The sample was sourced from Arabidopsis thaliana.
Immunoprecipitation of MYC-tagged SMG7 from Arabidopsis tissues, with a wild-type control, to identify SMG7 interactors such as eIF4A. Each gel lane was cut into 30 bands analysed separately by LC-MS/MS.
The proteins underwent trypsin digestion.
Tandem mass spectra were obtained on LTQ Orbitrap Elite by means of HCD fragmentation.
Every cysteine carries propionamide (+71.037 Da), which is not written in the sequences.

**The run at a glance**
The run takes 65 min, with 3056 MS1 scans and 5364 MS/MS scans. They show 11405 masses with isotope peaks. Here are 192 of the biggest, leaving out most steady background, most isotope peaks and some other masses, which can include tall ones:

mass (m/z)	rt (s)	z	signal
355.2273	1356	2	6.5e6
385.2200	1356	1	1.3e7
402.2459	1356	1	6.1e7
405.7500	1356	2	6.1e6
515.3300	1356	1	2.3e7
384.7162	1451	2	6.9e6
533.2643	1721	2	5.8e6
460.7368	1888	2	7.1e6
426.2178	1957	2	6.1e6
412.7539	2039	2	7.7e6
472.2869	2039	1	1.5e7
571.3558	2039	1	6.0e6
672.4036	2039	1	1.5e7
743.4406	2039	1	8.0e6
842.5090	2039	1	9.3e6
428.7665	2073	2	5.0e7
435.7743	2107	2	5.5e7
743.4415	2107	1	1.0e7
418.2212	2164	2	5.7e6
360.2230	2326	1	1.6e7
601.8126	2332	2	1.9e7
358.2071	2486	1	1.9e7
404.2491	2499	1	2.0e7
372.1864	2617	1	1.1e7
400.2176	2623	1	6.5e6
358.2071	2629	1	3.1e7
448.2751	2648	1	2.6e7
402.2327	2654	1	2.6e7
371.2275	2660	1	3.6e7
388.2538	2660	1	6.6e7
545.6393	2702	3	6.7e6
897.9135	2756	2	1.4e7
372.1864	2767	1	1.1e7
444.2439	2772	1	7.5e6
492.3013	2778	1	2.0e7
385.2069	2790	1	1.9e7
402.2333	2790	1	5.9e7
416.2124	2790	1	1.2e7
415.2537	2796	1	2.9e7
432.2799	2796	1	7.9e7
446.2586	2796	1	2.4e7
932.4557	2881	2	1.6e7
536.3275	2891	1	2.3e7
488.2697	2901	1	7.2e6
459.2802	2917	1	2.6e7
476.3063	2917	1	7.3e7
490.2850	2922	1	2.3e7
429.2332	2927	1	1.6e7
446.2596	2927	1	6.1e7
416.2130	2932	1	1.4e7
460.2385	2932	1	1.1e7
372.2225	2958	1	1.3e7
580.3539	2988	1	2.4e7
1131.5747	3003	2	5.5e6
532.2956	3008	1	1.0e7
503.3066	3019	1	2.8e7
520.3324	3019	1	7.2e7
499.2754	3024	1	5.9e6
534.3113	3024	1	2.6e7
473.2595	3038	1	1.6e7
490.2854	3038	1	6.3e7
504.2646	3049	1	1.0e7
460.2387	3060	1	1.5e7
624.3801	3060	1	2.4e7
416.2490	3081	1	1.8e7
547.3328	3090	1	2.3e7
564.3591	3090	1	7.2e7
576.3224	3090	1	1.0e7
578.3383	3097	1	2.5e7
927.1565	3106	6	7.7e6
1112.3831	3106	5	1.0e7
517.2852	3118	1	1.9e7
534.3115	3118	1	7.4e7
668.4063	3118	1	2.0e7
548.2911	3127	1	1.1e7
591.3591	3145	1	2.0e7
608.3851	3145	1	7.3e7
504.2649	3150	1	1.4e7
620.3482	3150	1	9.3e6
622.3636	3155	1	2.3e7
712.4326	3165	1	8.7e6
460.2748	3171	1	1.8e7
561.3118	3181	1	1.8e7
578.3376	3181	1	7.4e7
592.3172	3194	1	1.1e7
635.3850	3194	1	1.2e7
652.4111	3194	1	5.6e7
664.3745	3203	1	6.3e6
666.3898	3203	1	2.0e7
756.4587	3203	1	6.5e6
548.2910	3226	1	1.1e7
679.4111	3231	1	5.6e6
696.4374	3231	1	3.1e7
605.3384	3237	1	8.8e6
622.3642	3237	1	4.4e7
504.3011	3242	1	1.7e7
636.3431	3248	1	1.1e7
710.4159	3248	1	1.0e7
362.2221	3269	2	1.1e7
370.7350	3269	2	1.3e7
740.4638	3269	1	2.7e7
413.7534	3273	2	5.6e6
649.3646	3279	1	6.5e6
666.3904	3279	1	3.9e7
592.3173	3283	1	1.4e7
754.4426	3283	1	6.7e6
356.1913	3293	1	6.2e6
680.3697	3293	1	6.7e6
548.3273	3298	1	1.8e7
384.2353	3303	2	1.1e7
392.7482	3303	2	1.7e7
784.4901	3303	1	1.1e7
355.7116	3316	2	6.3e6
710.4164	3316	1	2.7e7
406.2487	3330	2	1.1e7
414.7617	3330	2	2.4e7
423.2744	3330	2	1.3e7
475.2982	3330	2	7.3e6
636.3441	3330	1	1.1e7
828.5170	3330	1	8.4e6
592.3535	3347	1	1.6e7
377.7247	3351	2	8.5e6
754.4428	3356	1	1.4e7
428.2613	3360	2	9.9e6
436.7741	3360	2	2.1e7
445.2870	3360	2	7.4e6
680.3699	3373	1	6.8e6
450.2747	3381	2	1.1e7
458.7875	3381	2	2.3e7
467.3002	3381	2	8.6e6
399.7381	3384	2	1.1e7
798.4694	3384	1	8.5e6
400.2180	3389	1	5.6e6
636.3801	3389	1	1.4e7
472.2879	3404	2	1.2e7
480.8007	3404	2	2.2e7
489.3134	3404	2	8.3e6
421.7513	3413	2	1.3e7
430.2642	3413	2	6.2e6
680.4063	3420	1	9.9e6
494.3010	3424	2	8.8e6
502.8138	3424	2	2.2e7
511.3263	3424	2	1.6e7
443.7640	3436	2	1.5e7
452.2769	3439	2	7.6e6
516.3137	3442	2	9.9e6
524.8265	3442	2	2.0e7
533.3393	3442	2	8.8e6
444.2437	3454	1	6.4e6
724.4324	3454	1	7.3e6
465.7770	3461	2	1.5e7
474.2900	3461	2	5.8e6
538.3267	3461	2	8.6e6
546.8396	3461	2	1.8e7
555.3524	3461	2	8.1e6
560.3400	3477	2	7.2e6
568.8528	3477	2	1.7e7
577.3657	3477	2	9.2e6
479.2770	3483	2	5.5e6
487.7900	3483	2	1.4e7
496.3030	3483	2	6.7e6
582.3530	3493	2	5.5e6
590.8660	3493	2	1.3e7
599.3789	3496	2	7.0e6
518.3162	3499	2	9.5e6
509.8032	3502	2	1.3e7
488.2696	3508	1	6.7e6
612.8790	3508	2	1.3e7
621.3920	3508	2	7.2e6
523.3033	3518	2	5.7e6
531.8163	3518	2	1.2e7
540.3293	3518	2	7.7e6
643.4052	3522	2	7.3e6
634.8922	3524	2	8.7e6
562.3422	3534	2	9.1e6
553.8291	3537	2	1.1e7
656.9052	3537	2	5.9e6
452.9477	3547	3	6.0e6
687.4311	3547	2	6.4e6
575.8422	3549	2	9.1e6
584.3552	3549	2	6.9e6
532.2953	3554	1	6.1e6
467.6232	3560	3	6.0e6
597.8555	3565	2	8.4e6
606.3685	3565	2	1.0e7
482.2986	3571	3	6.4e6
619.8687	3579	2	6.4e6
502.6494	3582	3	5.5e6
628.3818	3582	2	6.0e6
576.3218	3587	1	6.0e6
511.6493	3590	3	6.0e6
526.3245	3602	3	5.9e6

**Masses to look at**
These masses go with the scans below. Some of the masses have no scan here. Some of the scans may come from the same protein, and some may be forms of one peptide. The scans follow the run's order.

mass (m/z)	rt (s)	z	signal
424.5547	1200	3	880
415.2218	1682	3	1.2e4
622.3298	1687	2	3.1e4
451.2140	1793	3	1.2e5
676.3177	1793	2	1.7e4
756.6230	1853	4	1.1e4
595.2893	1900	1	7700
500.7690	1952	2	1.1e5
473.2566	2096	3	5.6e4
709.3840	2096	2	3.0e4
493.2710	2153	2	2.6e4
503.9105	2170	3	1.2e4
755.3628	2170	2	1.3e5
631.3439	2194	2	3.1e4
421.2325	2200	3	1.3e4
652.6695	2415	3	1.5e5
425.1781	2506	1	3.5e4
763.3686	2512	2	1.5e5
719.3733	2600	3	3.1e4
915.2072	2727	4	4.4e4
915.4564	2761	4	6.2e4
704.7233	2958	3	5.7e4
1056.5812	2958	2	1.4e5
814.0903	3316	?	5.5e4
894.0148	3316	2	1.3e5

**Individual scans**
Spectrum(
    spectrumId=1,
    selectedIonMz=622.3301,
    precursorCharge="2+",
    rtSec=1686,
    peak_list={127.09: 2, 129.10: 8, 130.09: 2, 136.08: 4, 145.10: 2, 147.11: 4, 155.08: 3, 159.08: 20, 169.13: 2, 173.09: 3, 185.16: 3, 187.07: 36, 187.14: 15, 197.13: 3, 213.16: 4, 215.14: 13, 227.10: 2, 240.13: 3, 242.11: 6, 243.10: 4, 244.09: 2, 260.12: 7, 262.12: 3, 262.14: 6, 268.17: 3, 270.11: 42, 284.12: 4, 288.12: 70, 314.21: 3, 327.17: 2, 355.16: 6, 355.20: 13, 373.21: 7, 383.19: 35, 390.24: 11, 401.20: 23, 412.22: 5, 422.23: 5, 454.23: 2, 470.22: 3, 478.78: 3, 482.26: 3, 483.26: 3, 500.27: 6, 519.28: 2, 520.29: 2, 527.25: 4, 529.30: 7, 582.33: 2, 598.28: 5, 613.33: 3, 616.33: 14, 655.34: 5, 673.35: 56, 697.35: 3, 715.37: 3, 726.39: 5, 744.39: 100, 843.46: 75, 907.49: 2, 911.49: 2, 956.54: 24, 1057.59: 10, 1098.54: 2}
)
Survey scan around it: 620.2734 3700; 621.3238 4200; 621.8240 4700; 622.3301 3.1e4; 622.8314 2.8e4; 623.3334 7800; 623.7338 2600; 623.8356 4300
Top hit: DATLVAGPEKDK (prob. 0.99)
From: Nonsense-mediated mRNA decay factor SMG7 (SMG7, A9QM73)
Identified fragments: internal GP-CO 127.09, y1-H2O+ 129.10, y1-NH3+ 130.09, internal AT-CO 145.10, y1+ 147.11, internal GP 155.08, a2+ 159.08, internal AT 173.09, internal LV-CO 185.16, b2+ 187.07, internal TL-CO 187.14, internal TL-H2O 197.13, internal LV 213.16, internal TL 215.14, internal PE 227.10, a3+ 260.12, y2+ 262.14, b3-H2O+ 270.11, internal GPE 284.12, b3+ 288.12, internal TLV 314.21, internal AGPE 355.16, internal PEK 355.20, y3-NH3+ 373.21, b4-H2O+ 383.19, y3+ 390.24, b4+ 401.20, internal GPEK 412.22, y8++ 422.23, internal PEKD 470.22, y9++ 478.78, b5-H2O+ 482.26, b10-NH3++ 483.26, b5+ 500.27, y4+ 519.28, y10-H2O++ 520.29, y10++ 529.30, parent-H2O++ 613.33, y5+ 616.33, y6-H2O+ 655.34, y6+ 673.35, y7-H2O+ 726.39, y7+ 744.39, y8+ 843.46, y9+ 956.54, y10+ 1057.59

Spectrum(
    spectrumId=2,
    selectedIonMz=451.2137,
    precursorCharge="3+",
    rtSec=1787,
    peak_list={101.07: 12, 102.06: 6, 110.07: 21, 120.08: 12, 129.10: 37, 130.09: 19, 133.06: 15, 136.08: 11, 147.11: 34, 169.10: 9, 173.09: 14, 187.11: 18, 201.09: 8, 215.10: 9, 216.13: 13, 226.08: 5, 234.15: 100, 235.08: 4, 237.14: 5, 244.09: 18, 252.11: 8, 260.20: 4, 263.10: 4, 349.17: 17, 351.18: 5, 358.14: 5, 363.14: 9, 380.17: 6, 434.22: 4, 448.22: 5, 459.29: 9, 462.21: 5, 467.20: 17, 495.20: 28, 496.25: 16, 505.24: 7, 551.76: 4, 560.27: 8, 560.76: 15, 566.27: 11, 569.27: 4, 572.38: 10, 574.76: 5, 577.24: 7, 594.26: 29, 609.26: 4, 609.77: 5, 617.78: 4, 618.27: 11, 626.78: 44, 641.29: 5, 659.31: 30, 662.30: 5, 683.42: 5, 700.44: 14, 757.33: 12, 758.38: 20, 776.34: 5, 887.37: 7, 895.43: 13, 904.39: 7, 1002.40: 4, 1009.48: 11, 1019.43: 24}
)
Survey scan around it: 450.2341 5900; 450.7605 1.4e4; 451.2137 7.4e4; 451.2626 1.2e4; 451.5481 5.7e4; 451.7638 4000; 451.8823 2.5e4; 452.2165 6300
Top hit: VDQNHVYFDSK (prob. 0.99)
From: Nonsense-mediated mRNA decay factor SMG7 (SMG7, A9QM73)
Identified fragments: imm Q 101.07, imm H 110.07, imm F 120.08, y1-H2O+ 129.10, y1-NH3+ 130.09, imm Y 136.08, y1+ 147.11, a2+ 187.11, b2+ 215.10, y2-H2O+ 216.13, y2+ 234.15, internal HV 237.14, internal DQ 244.09, internal NH 252.11, internal FD 263.10, y3+ 349.17, internal NHV 351.18, internal DQN 358.14, internal QNH 380.17, y7++ 448.22, internal DQNH 495.20, y4+ 496.25, y8++ 505.24, y9-H2O++ 560.27, y9-NH3++ 560.76, a5+ 566.27, y9++ 569.27, b5-NH3+ 577.24, b5+ 594.26, y10-H2O++ 617.78, y10-NH3++ 618.27, y10++ 626.78, y5-H2O+ 641.29, y5+ 659.31, y6+ 758.38, y7+ 895.43, y8+ 1009.48

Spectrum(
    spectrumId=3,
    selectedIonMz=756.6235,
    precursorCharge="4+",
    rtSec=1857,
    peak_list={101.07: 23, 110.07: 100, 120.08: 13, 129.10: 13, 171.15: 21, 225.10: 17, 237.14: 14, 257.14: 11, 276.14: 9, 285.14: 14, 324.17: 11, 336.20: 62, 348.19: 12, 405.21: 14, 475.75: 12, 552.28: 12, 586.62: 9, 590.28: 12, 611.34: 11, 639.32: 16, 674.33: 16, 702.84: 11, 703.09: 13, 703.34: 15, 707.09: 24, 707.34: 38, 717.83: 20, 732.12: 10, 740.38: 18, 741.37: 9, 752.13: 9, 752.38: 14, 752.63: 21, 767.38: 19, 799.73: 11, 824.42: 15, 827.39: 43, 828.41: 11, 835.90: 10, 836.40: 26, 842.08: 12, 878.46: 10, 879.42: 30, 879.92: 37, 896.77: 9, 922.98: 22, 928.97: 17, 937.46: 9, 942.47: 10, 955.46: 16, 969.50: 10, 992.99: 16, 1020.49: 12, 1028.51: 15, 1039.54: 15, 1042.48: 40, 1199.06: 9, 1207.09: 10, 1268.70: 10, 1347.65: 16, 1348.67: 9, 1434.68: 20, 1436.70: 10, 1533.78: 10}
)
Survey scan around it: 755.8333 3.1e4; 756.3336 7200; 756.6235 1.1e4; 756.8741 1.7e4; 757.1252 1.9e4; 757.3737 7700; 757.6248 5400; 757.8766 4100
Top hit: VVHFQQTQAQVSHVSPAHSQSTSFGGGSK (prob. 0.99)
From: Nonsense-mediated mRNA decay factor SMG7 (SMG7, A9QM73)
Identified fragments: imm Q 101.07, imm H 110.07, imm F 120.08, y1-H2O+ 129.10, a2+ 171.15, internal SH 225.10, internal VH 237.14, internal HF-CO 257.14, internal FQ 276.14, internal HF 285.14, internal VSH 324.17, b3+ 336.20, y4+ 348.19, y5+ 405.21, b8-H2O++ 475.75, y6+ 552.28, y18+++ 586.62, y12++ 590.28, b5+ 611.34, y7+ 639.32, y14++ 674.33, y27++++ 707.09, y15++ 717.83, y8+ 740.38, parent-H2O++++ 752.13, parent-NH3++++ 752.38, parent-NH3++++ 13C 752.63, y16++ 767.38, y9+ 827.39, y17++ 835.90, b16-H2O++ 878.46, y18++ 879.42, y26+++ 896.77, b17++ 922.98, y19++ 928.97, y27+++ 942.47, y10+ 955.46, y20++ 992.99, y21++ 1028.51, b9+ 1039.54, y11+ 1042.48, y24++ 1207.09, y14+ 1347.65, y15+ 1434.68

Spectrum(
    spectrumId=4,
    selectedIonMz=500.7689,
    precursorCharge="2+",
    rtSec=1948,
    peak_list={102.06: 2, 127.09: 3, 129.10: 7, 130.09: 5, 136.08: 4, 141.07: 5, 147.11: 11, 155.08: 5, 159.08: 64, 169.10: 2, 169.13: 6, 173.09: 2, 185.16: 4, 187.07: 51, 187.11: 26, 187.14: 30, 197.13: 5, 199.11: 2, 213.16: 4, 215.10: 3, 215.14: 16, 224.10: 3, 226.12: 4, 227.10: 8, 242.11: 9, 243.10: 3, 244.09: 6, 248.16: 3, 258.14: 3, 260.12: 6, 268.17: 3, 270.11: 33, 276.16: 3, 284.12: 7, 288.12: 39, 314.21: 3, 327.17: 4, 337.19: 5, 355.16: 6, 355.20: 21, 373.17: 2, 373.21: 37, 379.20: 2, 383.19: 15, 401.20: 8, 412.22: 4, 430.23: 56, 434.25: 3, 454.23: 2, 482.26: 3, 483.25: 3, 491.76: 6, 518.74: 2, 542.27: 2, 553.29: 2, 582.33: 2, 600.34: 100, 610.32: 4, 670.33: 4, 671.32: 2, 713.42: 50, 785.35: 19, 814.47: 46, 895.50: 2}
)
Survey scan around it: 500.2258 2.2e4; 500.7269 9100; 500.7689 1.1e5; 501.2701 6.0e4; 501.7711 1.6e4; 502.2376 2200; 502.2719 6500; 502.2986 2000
Compared with scan 1, this peptide measures about 243.12 Da lighter. Shared peaks include that scan's b2+, b3+, b4+ and y1+. Moved by the same mass: scan 1's y4+ to 276.16 (y2+ here), y5+ to 373.21 (y3+ here), y6+ to 430.23 (y4+ here), y8+ to 600.34 (y6+ here), y9+ to 713.42 (y7+ here).
Top hit: DATLVAGPEK (prob. 0.99)
From: Nonsense-mediated mRNA decay factor SMG7 (SMG7, A9QM73)
Identified fragments: imm E 102.06, internal GP-CO 127.09, y1-H2O+ 129.10, y1-NH3+ 130.09, y1+ 147.11, internal GP 155.08, a2+ 159.08, internal AT 173.09, internal LV-CO 185.16, b2+ 187.07, internal TL-CO 187.14, internal TL-H2O 197.13, internal PE-CO 199.11, internal LV 213.16, internal TL 215.14, internal AGP 226.12, internal PE 227.10, y2-H2O+ 258.14, a3+ 260.12, b3-H2O+ 270.11, y2+ 276.16, internal GPE 284.12, b3+ 288.12, internal TLV 314.21, internal AGPE 355.16, y3-H2O+ 355.20, y3+ 373.21, b4-H2O+ 383.19, b4+ 401.20, y4-H2O+ 412.22, y4+ 430.23, y9-H2O++ 434.25, b5-H2O+ 482.26, y5-H2O+ 483.25, parent-H2O++ 491.76, b6-H2O+ 553.29, y6-H2O+ 582.33, y6+ 600.34, b7-H2O+ 610.32, y7+ 713.42, y8+ 814.47

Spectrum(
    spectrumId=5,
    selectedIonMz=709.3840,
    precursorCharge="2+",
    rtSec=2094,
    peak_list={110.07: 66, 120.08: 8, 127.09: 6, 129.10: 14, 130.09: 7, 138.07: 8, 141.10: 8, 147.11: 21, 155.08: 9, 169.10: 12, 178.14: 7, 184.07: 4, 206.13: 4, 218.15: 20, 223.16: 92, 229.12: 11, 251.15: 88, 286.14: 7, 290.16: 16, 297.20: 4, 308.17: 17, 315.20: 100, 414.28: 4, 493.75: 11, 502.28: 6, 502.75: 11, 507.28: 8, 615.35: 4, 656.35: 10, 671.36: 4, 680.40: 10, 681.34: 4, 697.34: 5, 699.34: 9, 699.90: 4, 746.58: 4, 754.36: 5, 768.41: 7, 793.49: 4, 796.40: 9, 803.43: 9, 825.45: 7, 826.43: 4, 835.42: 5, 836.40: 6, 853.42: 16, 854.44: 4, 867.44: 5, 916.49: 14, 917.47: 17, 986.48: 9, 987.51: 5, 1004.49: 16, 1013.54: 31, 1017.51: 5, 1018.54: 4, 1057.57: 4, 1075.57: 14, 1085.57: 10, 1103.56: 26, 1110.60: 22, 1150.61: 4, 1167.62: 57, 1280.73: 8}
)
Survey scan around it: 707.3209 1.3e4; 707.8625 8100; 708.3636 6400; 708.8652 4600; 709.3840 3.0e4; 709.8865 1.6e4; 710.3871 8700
Top hit: HLGPPPGFNSVPAK (prob. 0.99)
From: Nonsense-mediated mRNA decay factor SMG7 (SMG7, A9QM73)
Identified fragments: imm H 110.07, imm F 120.08, internal GP-CO 127.09, y1-H2O+ 129.10, y1-NH3+ 130.09, internal PA-CO 141.10, y1+ 147.11, internal GP 155.08, internal PA 169.10, y2+ 218.15, a2+ 223.16, b2+ 251.15, b3-H2O+ 290.16, b3+ 308.17, y3+ 315.20, y4+ 414.28, b10-H2O++ 493.75, b5+ 502.28, b10++ 502.75, y10++ 507.28, y6+ 615.35, b7+ 656.35, b8+ 803.43, y9+ 916.49, b9+ 917.47, b10-H2O+ 986.48, b10+ 1004.49, y10+ 1013.54, a11+ 1075.57, b11-H2O+ 1085.57, b11+ 1103.56, y11+ 1110.60, y12-NH3+ 1150.61, y12+ 1167.62

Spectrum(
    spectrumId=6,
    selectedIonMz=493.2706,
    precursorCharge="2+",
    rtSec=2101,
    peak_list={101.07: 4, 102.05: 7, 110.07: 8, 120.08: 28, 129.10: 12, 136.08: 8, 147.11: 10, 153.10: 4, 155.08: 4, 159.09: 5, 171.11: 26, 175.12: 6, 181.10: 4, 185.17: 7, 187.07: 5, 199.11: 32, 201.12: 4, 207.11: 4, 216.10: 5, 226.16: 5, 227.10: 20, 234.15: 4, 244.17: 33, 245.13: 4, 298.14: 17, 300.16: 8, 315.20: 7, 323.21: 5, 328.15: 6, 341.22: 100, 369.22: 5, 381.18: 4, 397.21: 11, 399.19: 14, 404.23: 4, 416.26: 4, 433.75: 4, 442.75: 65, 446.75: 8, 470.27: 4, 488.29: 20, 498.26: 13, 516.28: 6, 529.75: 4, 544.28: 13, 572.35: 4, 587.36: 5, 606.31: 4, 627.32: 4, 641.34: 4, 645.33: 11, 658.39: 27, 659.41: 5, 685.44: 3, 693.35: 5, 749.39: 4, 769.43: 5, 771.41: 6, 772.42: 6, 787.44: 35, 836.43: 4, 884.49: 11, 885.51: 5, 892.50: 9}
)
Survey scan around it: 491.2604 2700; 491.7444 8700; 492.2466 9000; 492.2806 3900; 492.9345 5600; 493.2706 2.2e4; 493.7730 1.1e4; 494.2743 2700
Top hit: TPEAVFPPK (prob. 0.99)
From: Nonsense-mediated mRNA decay factor SMG7 (SMG7, A9QM73)
Identified fragments: imm E 102.05, imm F 120.08, y1-H2O+ 129.10, y1+ 147.11, a2+ 171.11, b2-H2O+ 181.10, b2+ 199.11, y2-H2O+ 226.16, internal PE 227.10, y2+ 244.17, internal FP 245.13, internal PEA 298.14, a3+ 300.16, y3-H2O+ 323.21, b3+ 328.15, y3+ 341.22, b4-H2O+ 381.18, internal PEAV 397.21, b4+ 399.19, y8++ 442.75, a5+ 470.27, y4+ 488.29, b5+ 498.26, internal PEAVF 544.28, y5+ 587.36, b6-H2O+ 627.32, b6+ 645.33, y6+ 658.39, y7+ 787.44, y8+ 884.49

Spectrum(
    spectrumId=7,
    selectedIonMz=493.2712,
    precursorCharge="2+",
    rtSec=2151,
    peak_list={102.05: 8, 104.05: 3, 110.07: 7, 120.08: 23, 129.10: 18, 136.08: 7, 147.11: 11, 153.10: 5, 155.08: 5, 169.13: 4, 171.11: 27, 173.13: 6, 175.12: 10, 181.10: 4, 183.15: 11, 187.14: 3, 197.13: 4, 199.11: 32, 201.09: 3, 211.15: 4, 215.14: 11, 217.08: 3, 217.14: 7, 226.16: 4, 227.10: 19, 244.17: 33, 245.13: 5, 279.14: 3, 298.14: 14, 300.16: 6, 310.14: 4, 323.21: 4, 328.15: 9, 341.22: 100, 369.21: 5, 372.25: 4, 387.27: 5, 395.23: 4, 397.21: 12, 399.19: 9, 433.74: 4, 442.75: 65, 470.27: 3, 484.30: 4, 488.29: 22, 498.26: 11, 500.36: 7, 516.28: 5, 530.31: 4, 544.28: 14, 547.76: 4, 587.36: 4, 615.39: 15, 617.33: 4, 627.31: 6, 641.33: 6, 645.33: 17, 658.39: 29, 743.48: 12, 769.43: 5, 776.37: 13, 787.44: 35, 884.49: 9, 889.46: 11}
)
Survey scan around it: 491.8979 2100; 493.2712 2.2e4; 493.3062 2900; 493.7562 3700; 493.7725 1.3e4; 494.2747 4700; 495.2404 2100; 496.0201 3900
The same precursor as scan 6. Shared peaks include that scan's y2+, y3+, y4+, y5+, y6+, y7+, y8+ and y8++.
Top hit: TPEAVFPPK (prob. 0.99)
From: Nonsense-mediated mRNA decay factor SMG7 (SMG7, A9QM73)
Identified fragments: imm E 102.05, imm F 120.08, y1-H2O+ 129.10, y1+ 147.11, a2+ 171.11, b2-H2O+ 181.10, b2+ 199.11, internal EA 201.09, y2-H2O+ 226.16, internal PE 227.10, y2+ 244.17, internal FP 245.13, internal PEA 298.14, a3+ 300.16, b3-H2O+ 310.14, y3-H2O+ 323.21, b3+ 328.15, y3+ 341.22, internal PEAV 397.21, b4+ 399.19, y8-H2O++ 433.74, y8++ 442.75, y4+ 488.29, b5+ 498.26, internal PEAVF 544.28, y5+ 587.36, a6+ 617.33, b6-H2O+ 627.31, internal PEAVFP 641.33, b6+ 645.33, y6+ 658.39, y7-H2O+ 769.43, y7+ 787.44, y8+ 884.49

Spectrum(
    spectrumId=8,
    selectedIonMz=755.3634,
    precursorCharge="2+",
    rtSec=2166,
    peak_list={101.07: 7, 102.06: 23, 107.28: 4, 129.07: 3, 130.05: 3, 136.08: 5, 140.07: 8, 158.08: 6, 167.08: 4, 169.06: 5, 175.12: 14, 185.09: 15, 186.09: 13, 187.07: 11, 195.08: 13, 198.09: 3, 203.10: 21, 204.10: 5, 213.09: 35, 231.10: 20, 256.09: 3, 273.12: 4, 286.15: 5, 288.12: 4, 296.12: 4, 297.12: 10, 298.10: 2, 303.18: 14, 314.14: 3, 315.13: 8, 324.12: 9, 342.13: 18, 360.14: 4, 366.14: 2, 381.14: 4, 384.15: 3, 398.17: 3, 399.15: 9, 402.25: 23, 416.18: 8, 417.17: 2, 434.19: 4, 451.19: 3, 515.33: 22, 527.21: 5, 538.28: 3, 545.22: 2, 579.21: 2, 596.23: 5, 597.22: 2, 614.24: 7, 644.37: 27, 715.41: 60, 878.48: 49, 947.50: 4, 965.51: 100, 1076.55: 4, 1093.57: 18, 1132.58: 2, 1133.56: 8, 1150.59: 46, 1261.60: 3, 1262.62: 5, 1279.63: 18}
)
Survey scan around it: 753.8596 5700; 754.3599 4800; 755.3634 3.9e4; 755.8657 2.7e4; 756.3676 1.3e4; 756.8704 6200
Top hit: ETEGQSYAEIVQR (prob. 0.99)
From: Nonsense-mediated mRNA decay factor SMG7 (SMG7, A9QM73)
Identified fragments: imm Q 101.07, a1+ 102.06, imm Y 136.08, internal EG-H2O 169.06, y1+ 175.12, internal GQ 186.09, internal EG 187.07, a2+ 203.10, b2-H2O+ 213.09, b2+ 231.10, internal GQS 273.12, y2-NH3+ 286.15, internal TEG 288.12, internal EGQ-H2O 297.12, y2+ 303.18, internal EGQ 315.13, b3-H2O+ 342.13, b3+ 360.14, b4-H2O+ 399.15, y3+ 402.25, internal TEGQ 416.18, internal SYAE 451.19, y4+ 515.33, b5-H2O+ 527.21, y9-H2O++ 538.28, b5+ 545.22, b6-H2O+ 614.24, y5+ 644.37, y6+ 715.41, y7+ 878.48, y8-H2O+ 947.50, y8+ 965.51, y9-NH3+ 1076.55, y9+ 1093.57, y10-H2O+ 1132.58, y10-NH3+ 1133.56, y10+ 1150.59, y11+ 1279.63

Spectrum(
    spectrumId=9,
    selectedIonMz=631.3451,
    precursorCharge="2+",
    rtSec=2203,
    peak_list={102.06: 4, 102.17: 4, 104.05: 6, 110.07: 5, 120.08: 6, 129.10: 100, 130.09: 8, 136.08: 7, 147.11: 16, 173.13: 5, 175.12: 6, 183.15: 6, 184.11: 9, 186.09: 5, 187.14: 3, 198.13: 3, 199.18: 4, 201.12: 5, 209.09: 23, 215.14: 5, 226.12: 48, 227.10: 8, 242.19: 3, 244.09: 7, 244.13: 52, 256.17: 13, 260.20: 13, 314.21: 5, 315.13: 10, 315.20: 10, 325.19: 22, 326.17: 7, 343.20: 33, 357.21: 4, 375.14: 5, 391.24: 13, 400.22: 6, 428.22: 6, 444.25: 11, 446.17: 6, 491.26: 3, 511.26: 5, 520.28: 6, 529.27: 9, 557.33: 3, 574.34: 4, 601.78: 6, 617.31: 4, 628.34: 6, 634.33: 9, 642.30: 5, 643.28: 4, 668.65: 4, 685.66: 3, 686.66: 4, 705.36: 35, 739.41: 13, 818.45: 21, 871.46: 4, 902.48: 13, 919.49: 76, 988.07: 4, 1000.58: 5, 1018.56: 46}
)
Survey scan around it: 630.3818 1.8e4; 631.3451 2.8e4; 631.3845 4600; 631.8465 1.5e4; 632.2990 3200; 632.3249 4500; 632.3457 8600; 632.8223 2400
Top hit: DKVTIANEMLK (prob. 0.99)
From: Nonsense-mediated mRNA decay factor SMG7 (SMG7, A9QM73)
Identified fragments: imm E 102.06, imm M 104.05, y1-H2O+ 129.10, y1-NH3+ 130.09, y1+ 147.11, internal VT-CO 173.13, internal AN 186.09, internal TI-CO 187.14, internal VT 201.12, internal TI 215.14, b2-H2O+ 226.12, b2-NH3+ 227.10, y2-H2O+ 242.19, internal NE 244.09, b2+ 244.13, y2+ 260.20, internal VTI 314.21, internal ANE 315.13, a3+ 315.20, b3-H2O+ 325.19, b3-NH3+ 326.17, b3+ 343.20, y3+ 391.24, internal TIAN 400.22, internal IANE 428.22, b4+ 444.25, internal ANEM 446.17, y4+ 520.28, b5+ 557.33, y6+ 705.36, y7+ 818.45, b8+ 871.46, y8-NH3+ 902.48, y8+ 919.49, y9+ 1018.56

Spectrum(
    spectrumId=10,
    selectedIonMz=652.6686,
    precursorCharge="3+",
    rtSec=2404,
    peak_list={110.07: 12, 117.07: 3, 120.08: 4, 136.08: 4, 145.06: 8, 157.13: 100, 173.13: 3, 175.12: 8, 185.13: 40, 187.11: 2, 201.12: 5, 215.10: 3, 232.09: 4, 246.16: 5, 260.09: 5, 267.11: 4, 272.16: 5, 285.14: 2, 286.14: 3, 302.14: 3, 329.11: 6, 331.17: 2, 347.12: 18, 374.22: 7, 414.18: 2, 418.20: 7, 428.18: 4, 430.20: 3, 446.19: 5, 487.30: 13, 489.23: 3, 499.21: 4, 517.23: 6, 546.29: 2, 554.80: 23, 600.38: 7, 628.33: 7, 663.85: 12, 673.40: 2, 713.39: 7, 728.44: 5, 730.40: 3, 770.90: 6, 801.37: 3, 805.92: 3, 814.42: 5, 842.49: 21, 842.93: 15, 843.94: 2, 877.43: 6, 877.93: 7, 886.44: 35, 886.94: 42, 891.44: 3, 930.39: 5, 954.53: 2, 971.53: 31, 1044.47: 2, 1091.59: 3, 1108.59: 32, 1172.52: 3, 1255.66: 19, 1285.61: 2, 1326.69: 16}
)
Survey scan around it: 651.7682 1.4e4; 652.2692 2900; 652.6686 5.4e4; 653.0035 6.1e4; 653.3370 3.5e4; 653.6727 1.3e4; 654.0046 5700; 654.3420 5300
Top hit: ALSGSDVAFHENQILQAR (prob. 0.99)
From: Nonsense-mediated mRNA decay factor SMG7 (SMG7, A9QM73)
Identified fragments: imm H 110.07, internal SG-CO 117.07, imm F 120.08, internal SG 145.06, a2+ 157.13, internal LS-CO 173.13, y1+ 175.12, b2+ 185.13, internal DV-CO 187.11, internal LS 201.12, internal DV 215.10, internal SGS 232.09, y2+ 246.16, internal GSD 260.09, internal HE 267.11, b3+ 272.16, internal FH 285.14, internal DVA 286.14, internal SDV 302.14, internal SGSD 347.12, y3+ 374.22, internal FHE 414.18, y4+ 487.30, y9++ 554.80, y5+ 600.38, y10++ 628.33, y11++ 663.85, y12++ 713.39, y6+ 728.44, y13++ 770.90, y14++ 814.42, y7+ 842.49, y15++ 842.93, y16-H2O++ 877.43, y16-NH3++ 877.93, y16++ 886.44, y16++ 13C 886.94, b17++ 891.44, y8+ 971.53, y9+ 1108.59, y10+ 1255.66, y11+ 1326.69

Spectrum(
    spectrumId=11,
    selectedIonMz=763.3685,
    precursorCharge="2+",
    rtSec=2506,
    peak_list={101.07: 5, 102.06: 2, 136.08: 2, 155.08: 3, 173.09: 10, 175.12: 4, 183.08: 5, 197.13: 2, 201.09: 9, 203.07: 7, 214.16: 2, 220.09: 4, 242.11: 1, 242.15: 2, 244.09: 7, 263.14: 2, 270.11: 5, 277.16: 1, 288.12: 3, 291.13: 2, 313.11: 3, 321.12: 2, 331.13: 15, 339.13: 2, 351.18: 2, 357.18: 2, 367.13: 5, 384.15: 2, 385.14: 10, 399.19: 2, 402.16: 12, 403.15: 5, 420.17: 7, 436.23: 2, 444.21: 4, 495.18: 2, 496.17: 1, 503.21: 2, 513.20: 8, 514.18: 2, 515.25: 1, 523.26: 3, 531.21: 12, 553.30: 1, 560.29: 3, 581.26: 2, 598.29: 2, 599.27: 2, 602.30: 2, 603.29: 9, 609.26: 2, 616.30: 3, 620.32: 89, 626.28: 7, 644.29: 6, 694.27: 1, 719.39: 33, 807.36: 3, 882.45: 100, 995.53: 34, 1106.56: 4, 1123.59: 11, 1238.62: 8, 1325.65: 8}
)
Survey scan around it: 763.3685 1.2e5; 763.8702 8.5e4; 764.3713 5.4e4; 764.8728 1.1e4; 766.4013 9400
Top hit: EASDQIYVPSGGFR (prob. 0.99)
From: Nonsense-mediated mRNA decay factor SMG7 (SMG7, A9QM73)
Identified fragments: imm Q 101.07, a1+ 102.06, imm Y 136.08, a2+ 173.09, y1+ 175.12, b2-H2O+ 183.08, internal VP 197.13, b2+ 201.09, internal SD 203.07, internal QI-CO 214.16, internal PSG 242.11, internal QI 242.15, internal DQ 244.09, internal YV 263.14, b3-H2O+ 270.11, internal IY 277.16, b3+ 288.12, internal SDQ-H2O 313.11, internal SDQ 331.13, internal DQI 357.18, b4-H2O+ 385.14, internal ASDQ 402.16, b4+ 403.15, y4+ 436.23, internal SDQI 444.21, a5+ 503.21, b5-H2O+ 513.20, b5-NH3+ 514.18, y5+ 523.26, b5+ 531.21, y10-H2O++ 553.30, y6-H2O+ 602.30, y6-NH3+ 603.29, a6+ 616.30, y6+ 620.32, b6-H2O+ 626.28, b6+ 644.29, y7+ 719.39, b7+ 807.36, y8+ 882.45, y9+ 995.53, y10-NH3+ 1106.56, y10+ 1123.59, y11+ 1238.62, y12+ 1325.65

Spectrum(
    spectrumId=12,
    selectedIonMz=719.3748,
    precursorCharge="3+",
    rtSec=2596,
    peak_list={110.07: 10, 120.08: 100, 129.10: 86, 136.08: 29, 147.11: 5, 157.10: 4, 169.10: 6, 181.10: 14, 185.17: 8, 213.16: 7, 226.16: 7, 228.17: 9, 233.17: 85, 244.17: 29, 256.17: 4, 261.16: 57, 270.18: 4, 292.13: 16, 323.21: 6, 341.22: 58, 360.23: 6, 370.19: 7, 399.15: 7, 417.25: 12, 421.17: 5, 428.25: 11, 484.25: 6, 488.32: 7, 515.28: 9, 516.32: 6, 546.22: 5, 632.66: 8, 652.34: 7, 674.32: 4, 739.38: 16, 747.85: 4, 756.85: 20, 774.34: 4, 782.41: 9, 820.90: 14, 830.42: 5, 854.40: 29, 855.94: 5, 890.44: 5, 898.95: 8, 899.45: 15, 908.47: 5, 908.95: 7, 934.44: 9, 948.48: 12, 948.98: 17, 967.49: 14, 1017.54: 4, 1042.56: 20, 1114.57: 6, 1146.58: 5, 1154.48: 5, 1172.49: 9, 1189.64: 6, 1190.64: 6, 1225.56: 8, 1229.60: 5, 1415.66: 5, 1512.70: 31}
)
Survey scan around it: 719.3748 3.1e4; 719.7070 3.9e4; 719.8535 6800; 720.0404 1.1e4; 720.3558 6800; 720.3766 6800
Top hit: FLVGVKPADDFLDSHSSPPK (prob. 0.99)
From: Nonsense-mediated mRNA decay factor SMG7 (SMG7, A9QM73)
Identified fragments: imm H 110.07, imm F 120.08, y1-H2O+ 129.10, y1+ 147.11, internal VG 157.10, internal PA 169.10, internal LV-CO 185.17, internal LV 213.16, y2-H2O+ 226.16, internal VK 228.17, a2+ 233.17, y2+ 244.17, internal VGV 256.17, b2+ 261.16, internal LVG 270.18, y3-H2O+ 323.21, y3+ 341.22, b3+ 360.23, y7++ 370.19, internal PADD 399.15, b4+ 417.25, y4+ 428.25, y9++ 484.25, y5+ 515.28, b5+ 516.32, internal PADDF 546.22, y18+++ 632.66, y6+ 652.34, y7+ 739.38, y14-H2O++ 747.85, y14++ 756.85, y15++ 820.90, y8+ 854.40, b16-H2O++ 855.94, y17-NH3++ 890.44, y17++ 898.95, b17-H2O++ 899.45, y18++ 948.48, y18++ 13C 948.98, y9+ 967.49, b10+ 1042.56, b11+ 1189.64, b11+ 13C 1190.64, y11+ 1229.60, y13+ 1415.66, y14+ 1512.70

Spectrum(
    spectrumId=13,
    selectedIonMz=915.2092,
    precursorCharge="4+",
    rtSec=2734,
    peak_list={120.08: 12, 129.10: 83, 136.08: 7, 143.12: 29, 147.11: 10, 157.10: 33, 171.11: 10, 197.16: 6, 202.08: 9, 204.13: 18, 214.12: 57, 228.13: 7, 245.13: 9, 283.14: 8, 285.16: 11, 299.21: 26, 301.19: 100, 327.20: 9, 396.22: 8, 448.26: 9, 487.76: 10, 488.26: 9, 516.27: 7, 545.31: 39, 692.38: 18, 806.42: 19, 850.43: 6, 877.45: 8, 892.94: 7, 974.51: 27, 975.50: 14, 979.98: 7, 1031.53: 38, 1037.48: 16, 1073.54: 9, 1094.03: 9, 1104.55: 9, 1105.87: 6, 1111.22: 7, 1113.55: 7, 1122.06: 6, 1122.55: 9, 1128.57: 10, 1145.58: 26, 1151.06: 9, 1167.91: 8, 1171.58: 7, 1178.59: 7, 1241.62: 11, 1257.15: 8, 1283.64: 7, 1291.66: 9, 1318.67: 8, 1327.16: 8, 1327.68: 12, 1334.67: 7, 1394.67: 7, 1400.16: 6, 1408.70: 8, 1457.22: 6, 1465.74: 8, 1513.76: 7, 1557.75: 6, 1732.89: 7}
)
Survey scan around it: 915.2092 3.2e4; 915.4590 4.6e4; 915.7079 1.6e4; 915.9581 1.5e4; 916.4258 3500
Top hit: GVGLNSSLNYATSGKPEHLGSTGNGLNGPANFPFPGK as its M+1 isotope (prob. 0.85)
From: Nonsense-mediated mRNA decay factor SMG7 (SMG7, A9QM73)
Identified fragments: imm F 120.08, a2+ 129.10, imm Y 136.08, internal GL-CO 143.12, y1+ 147.11, b2+ 157.10, internal GL 171.11, internal NS 202.08, y2+ 204.13, b3+ 214.12, internal LN 228.13, internal FP 245.13, internal PAN 283.14, internal GLN 285.16, a4+ 299.21, y3+ 301.19, b4+ 327.20, y4+ 448.26, y9++ 487.76, y10++ 516.27, y5+ 545.31, y6+ 692.38, y7+ 806.42, y8+ 877.45, y9+ 974.51, y10+ 1031.53, y22++ 1104.55, y11+ 1145.58, b24++ 1171.58

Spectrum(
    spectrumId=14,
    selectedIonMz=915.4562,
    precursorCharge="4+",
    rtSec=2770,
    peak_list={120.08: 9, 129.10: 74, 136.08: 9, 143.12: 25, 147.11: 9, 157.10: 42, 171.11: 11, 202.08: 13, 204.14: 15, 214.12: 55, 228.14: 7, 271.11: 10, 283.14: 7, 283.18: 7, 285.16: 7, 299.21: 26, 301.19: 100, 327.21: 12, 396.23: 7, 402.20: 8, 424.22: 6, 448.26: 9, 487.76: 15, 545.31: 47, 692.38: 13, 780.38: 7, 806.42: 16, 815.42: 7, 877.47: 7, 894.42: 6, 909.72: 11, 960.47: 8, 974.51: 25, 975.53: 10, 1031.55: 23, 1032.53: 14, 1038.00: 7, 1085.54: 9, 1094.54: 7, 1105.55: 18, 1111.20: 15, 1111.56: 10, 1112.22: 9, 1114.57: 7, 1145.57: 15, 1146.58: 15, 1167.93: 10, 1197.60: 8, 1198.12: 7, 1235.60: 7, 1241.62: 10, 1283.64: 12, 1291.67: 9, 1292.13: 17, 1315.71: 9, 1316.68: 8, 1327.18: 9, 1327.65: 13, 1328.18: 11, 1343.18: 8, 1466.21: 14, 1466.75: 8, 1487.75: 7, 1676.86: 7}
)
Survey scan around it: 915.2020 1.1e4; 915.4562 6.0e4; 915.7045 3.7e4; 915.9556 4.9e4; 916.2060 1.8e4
Top hit: GVGLNSSLNYATSGKPEHLGSTGNGLN[Deamidated]GPANFPFPGK as its M+1 isotope (prob. 0.50); else GVGLNSSLNYATSGKPEHLGSTGN[Deamidated]GLNGPANFPFPGK as its M+1 isotope (prob. 0.35)
From: Nonsense-mediated mRNA decay factor SMG7 (SMG7, A9QM73)
Identified fragments, assuming the first: imm F 120.08, a2+ 129.10, imm Y 136.08, internal GL-CO 143.12, y1+ 147.11, b2+ 157.10, internal GL 171.11, internal NS 202.08, y2+ 204.14, b3+ 214.12, internal LN 228.14, internal PAN 283.14, y3-H2O+ 283.18, internal GLN 285.16, a4+ 299.21, y3+ 301.19, b4+ 327.21, internal LNSS 402.20, b5-NH3+ 424.22, y4+ 448.26, y9++ 487.76, y5+ 545.31, y6+ 692.38, y7+ 806.42, y8+ 877.47, y9+ 974.51, y10+ 1031.55, b23-H2O++ 1105.55, y33+++ 1111.20, b23++ 1114.57, y11+ 1146.58, y35+++ 1167.93, y24++ 1197.60, y13+ 1316.68, y27++ 1327.18, y15+ 1487.75

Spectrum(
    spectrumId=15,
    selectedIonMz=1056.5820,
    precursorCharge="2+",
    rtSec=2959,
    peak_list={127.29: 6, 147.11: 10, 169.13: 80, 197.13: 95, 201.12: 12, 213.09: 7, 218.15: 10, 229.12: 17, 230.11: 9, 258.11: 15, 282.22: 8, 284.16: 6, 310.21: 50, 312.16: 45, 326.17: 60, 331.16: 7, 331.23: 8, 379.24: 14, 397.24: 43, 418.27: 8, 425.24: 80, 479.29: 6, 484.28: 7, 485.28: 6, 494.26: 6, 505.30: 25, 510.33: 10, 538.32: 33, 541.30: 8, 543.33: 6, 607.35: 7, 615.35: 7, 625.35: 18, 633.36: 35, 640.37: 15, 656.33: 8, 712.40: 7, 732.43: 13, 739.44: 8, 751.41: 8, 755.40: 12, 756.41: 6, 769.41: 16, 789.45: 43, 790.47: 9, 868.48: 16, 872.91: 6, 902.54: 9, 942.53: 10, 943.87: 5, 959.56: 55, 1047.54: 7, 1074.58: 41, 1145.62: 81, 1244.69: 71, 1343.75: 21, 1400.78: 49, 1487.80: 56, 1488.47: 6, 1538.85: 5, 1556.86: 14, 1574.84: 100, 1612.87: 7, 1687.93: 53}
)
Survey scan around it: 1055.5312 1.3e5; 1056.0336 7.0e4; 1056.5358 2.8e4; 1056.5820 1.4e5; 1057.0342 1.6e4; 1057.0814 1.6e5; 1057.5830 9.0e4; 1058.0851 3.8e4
Top hit: IDPVLSSGVVADGLGVQSSLAK (prob. 0.99)
From: Nonsense-mediated mRNA decay factor SMG7 (SMG7, A9QM73)
Identified fragments: y1+ 147.11, internal PV-CO 169.13, internal PV 197.13, a2+ 201.12, internal DP 213.09, y2+ 218.15, b2+ 229.12, internal PVL 310.21, internal DPV 312.16, b3+ 326.17, internal SSGV 331.16, y3+ 331.23, a4+ 397.24, y4+ 418.27, b4+ 425.24, y5+ 505.30, a5+ 510.33, b5+ 538.32, internal PVLSSG 541.30, b6-H2O+ 607.35, y6-H2O+ 615.35, b6+ 625.35, y6+ 633.36, b7+ 712.40, y7+ 732.43, b8-H2O+ 751.41, b8+ 769.41, y8+ 789.45, b9+ 868.48, y9+ 902.54, y20++ 942.53, y10+ 959.56, y11+ 1074.58, y12+ 1145.62, y13+ 1244.69, y14+ 1343.75, y15+ 1400.78, y16+ 1487.80, y17+ 1574.84, y18+ 1687.93

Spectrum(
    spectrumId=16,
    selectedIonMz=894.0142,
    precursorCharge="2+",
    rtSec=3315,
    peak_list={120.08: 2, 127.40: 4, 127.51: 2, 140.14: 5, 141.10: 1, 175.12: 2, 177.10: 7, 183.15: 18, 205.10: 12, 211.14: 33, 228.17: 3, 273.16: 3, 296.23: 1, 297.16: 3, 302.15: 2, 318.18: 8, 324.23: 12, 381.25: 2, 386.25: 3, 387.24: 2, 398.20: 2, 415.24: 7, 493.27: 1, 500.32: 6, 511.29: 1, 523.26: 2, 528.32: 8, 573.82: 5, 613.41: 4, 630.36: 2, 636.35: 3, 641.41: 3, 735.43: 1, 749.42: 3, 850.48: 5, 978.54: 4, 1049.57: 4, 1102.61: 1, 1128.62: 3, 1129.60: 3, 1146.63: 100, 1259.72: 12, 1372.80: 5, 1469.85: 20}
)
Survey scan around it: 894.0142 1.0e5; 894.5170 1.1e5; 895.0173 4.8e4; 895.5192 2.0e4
Top hit: GFLPLLPAQTILNFSR (prob. 0.99)
From: Nonsense-mediated mRNA decay factor SMG7 (SMG7, A9QM73)
Identified fragments: imm F 120.08, y1+ 175.12, a2+ 177.10, internal LP-CO 183.15, b2+ 205.10, internal LP 211.14, internal PAQ 297.16, b3+ 318.18, internal LPL 324.23, a4+ 387.24, internal PAQT 398.20, b4+ 415.24, a5+ 500.32, internal PAQTI 511.29, y4+ 523.26, b5+ 528.32, y10++ 573.82, a6+ 613.41, y11++ 630.36, y5+ 636.35, b6+ 641.41, y13++ 735.43, y6+ 749.42, y7+ 850.48, y8+ 978.54, y9+ 1049.57, y10-H2O+ 1128.62, y10-NH3+ 1129.60, y10+ 1146.63, y11+ 1259.72, y12+ 1372.80, y13+ 1469.85

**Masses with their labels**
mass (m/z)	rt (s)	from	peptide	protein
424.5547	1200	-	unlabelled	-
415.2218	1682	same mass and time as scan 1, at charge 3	DATLVAGPEKDK	SMG7
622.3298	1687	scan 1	DATLVAGPEKDK	SMG7
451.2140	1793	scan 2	VDQNHVYFDSK	SMG7
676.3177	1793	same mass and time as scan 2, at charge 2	VDQNHVYFDSK	SMG7
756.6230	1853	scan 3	VVHFQQTQAQVSHVSPAHSQSTSFGGGSK	SMG7
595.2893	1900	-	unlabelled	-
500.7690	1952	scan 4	DATLVAGPEK	SMG7
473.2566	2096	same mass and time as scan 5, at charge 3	HLGPPPGFNSVPAK	SMG7
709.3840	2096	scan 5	HLGPPPGFNSVPAK	SMG7
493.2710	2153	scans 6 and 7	TPEAVFPPK	SMG7
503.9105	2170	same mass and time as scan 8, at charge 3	ETEGQSYAEIVQR	SMG7
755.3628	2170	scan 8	ETEGQSYAEIVQR	SMG7
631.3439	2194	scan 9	DKVTIANEMLK	SMG7
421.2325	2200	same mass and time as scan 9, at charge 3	DKVTIANEMLK	SMG7
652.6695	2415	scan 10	ALSGSDVAFHENQILQAR	SMG7
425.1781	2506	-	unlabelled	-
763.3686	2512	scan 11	EASDQIYVPSGGFR	SMG7
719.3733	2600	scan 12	FLVGVKPADDFLDSHSSPPK	SMG7
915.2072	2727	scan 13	GVGLNSSLNYATSGKPEHLGSTGNGLNGPANFPFPGK as its M+1 isotope	SMG7
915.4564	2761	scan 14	GVGLNSSLNYATSGKPEHLGSTGNGLN[Deamidated]GPANFPFPGK as its M+1 isotope (uncertain)	SMG7
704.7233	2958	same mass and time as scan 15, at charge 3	IDPVLSSGVVADGLGVQSSLAK	SMG7
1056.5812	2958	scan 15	IDPVLSSGVVADGLGVQSSLAK	SMG7
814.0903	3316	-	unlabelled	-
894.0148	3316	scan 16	GFLPLLPAQTILNFSR	SMG7

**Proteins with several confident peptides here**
- Scans 1, 2, 3, 4, 5, 6, 7, 8, 9, 10, 11, 12, 13, 14, 15 and 16: 14 peptides of Nonsense-mediated mRNA decay factor SMG7 (SMG7, A9QM73). These scans cover residues 298-318, 393-405, 525-540, 572-582, 586-605, 654-667, 680-697, 795-823, 887-917, 927-940 and 975-1011 of its 1059 residues.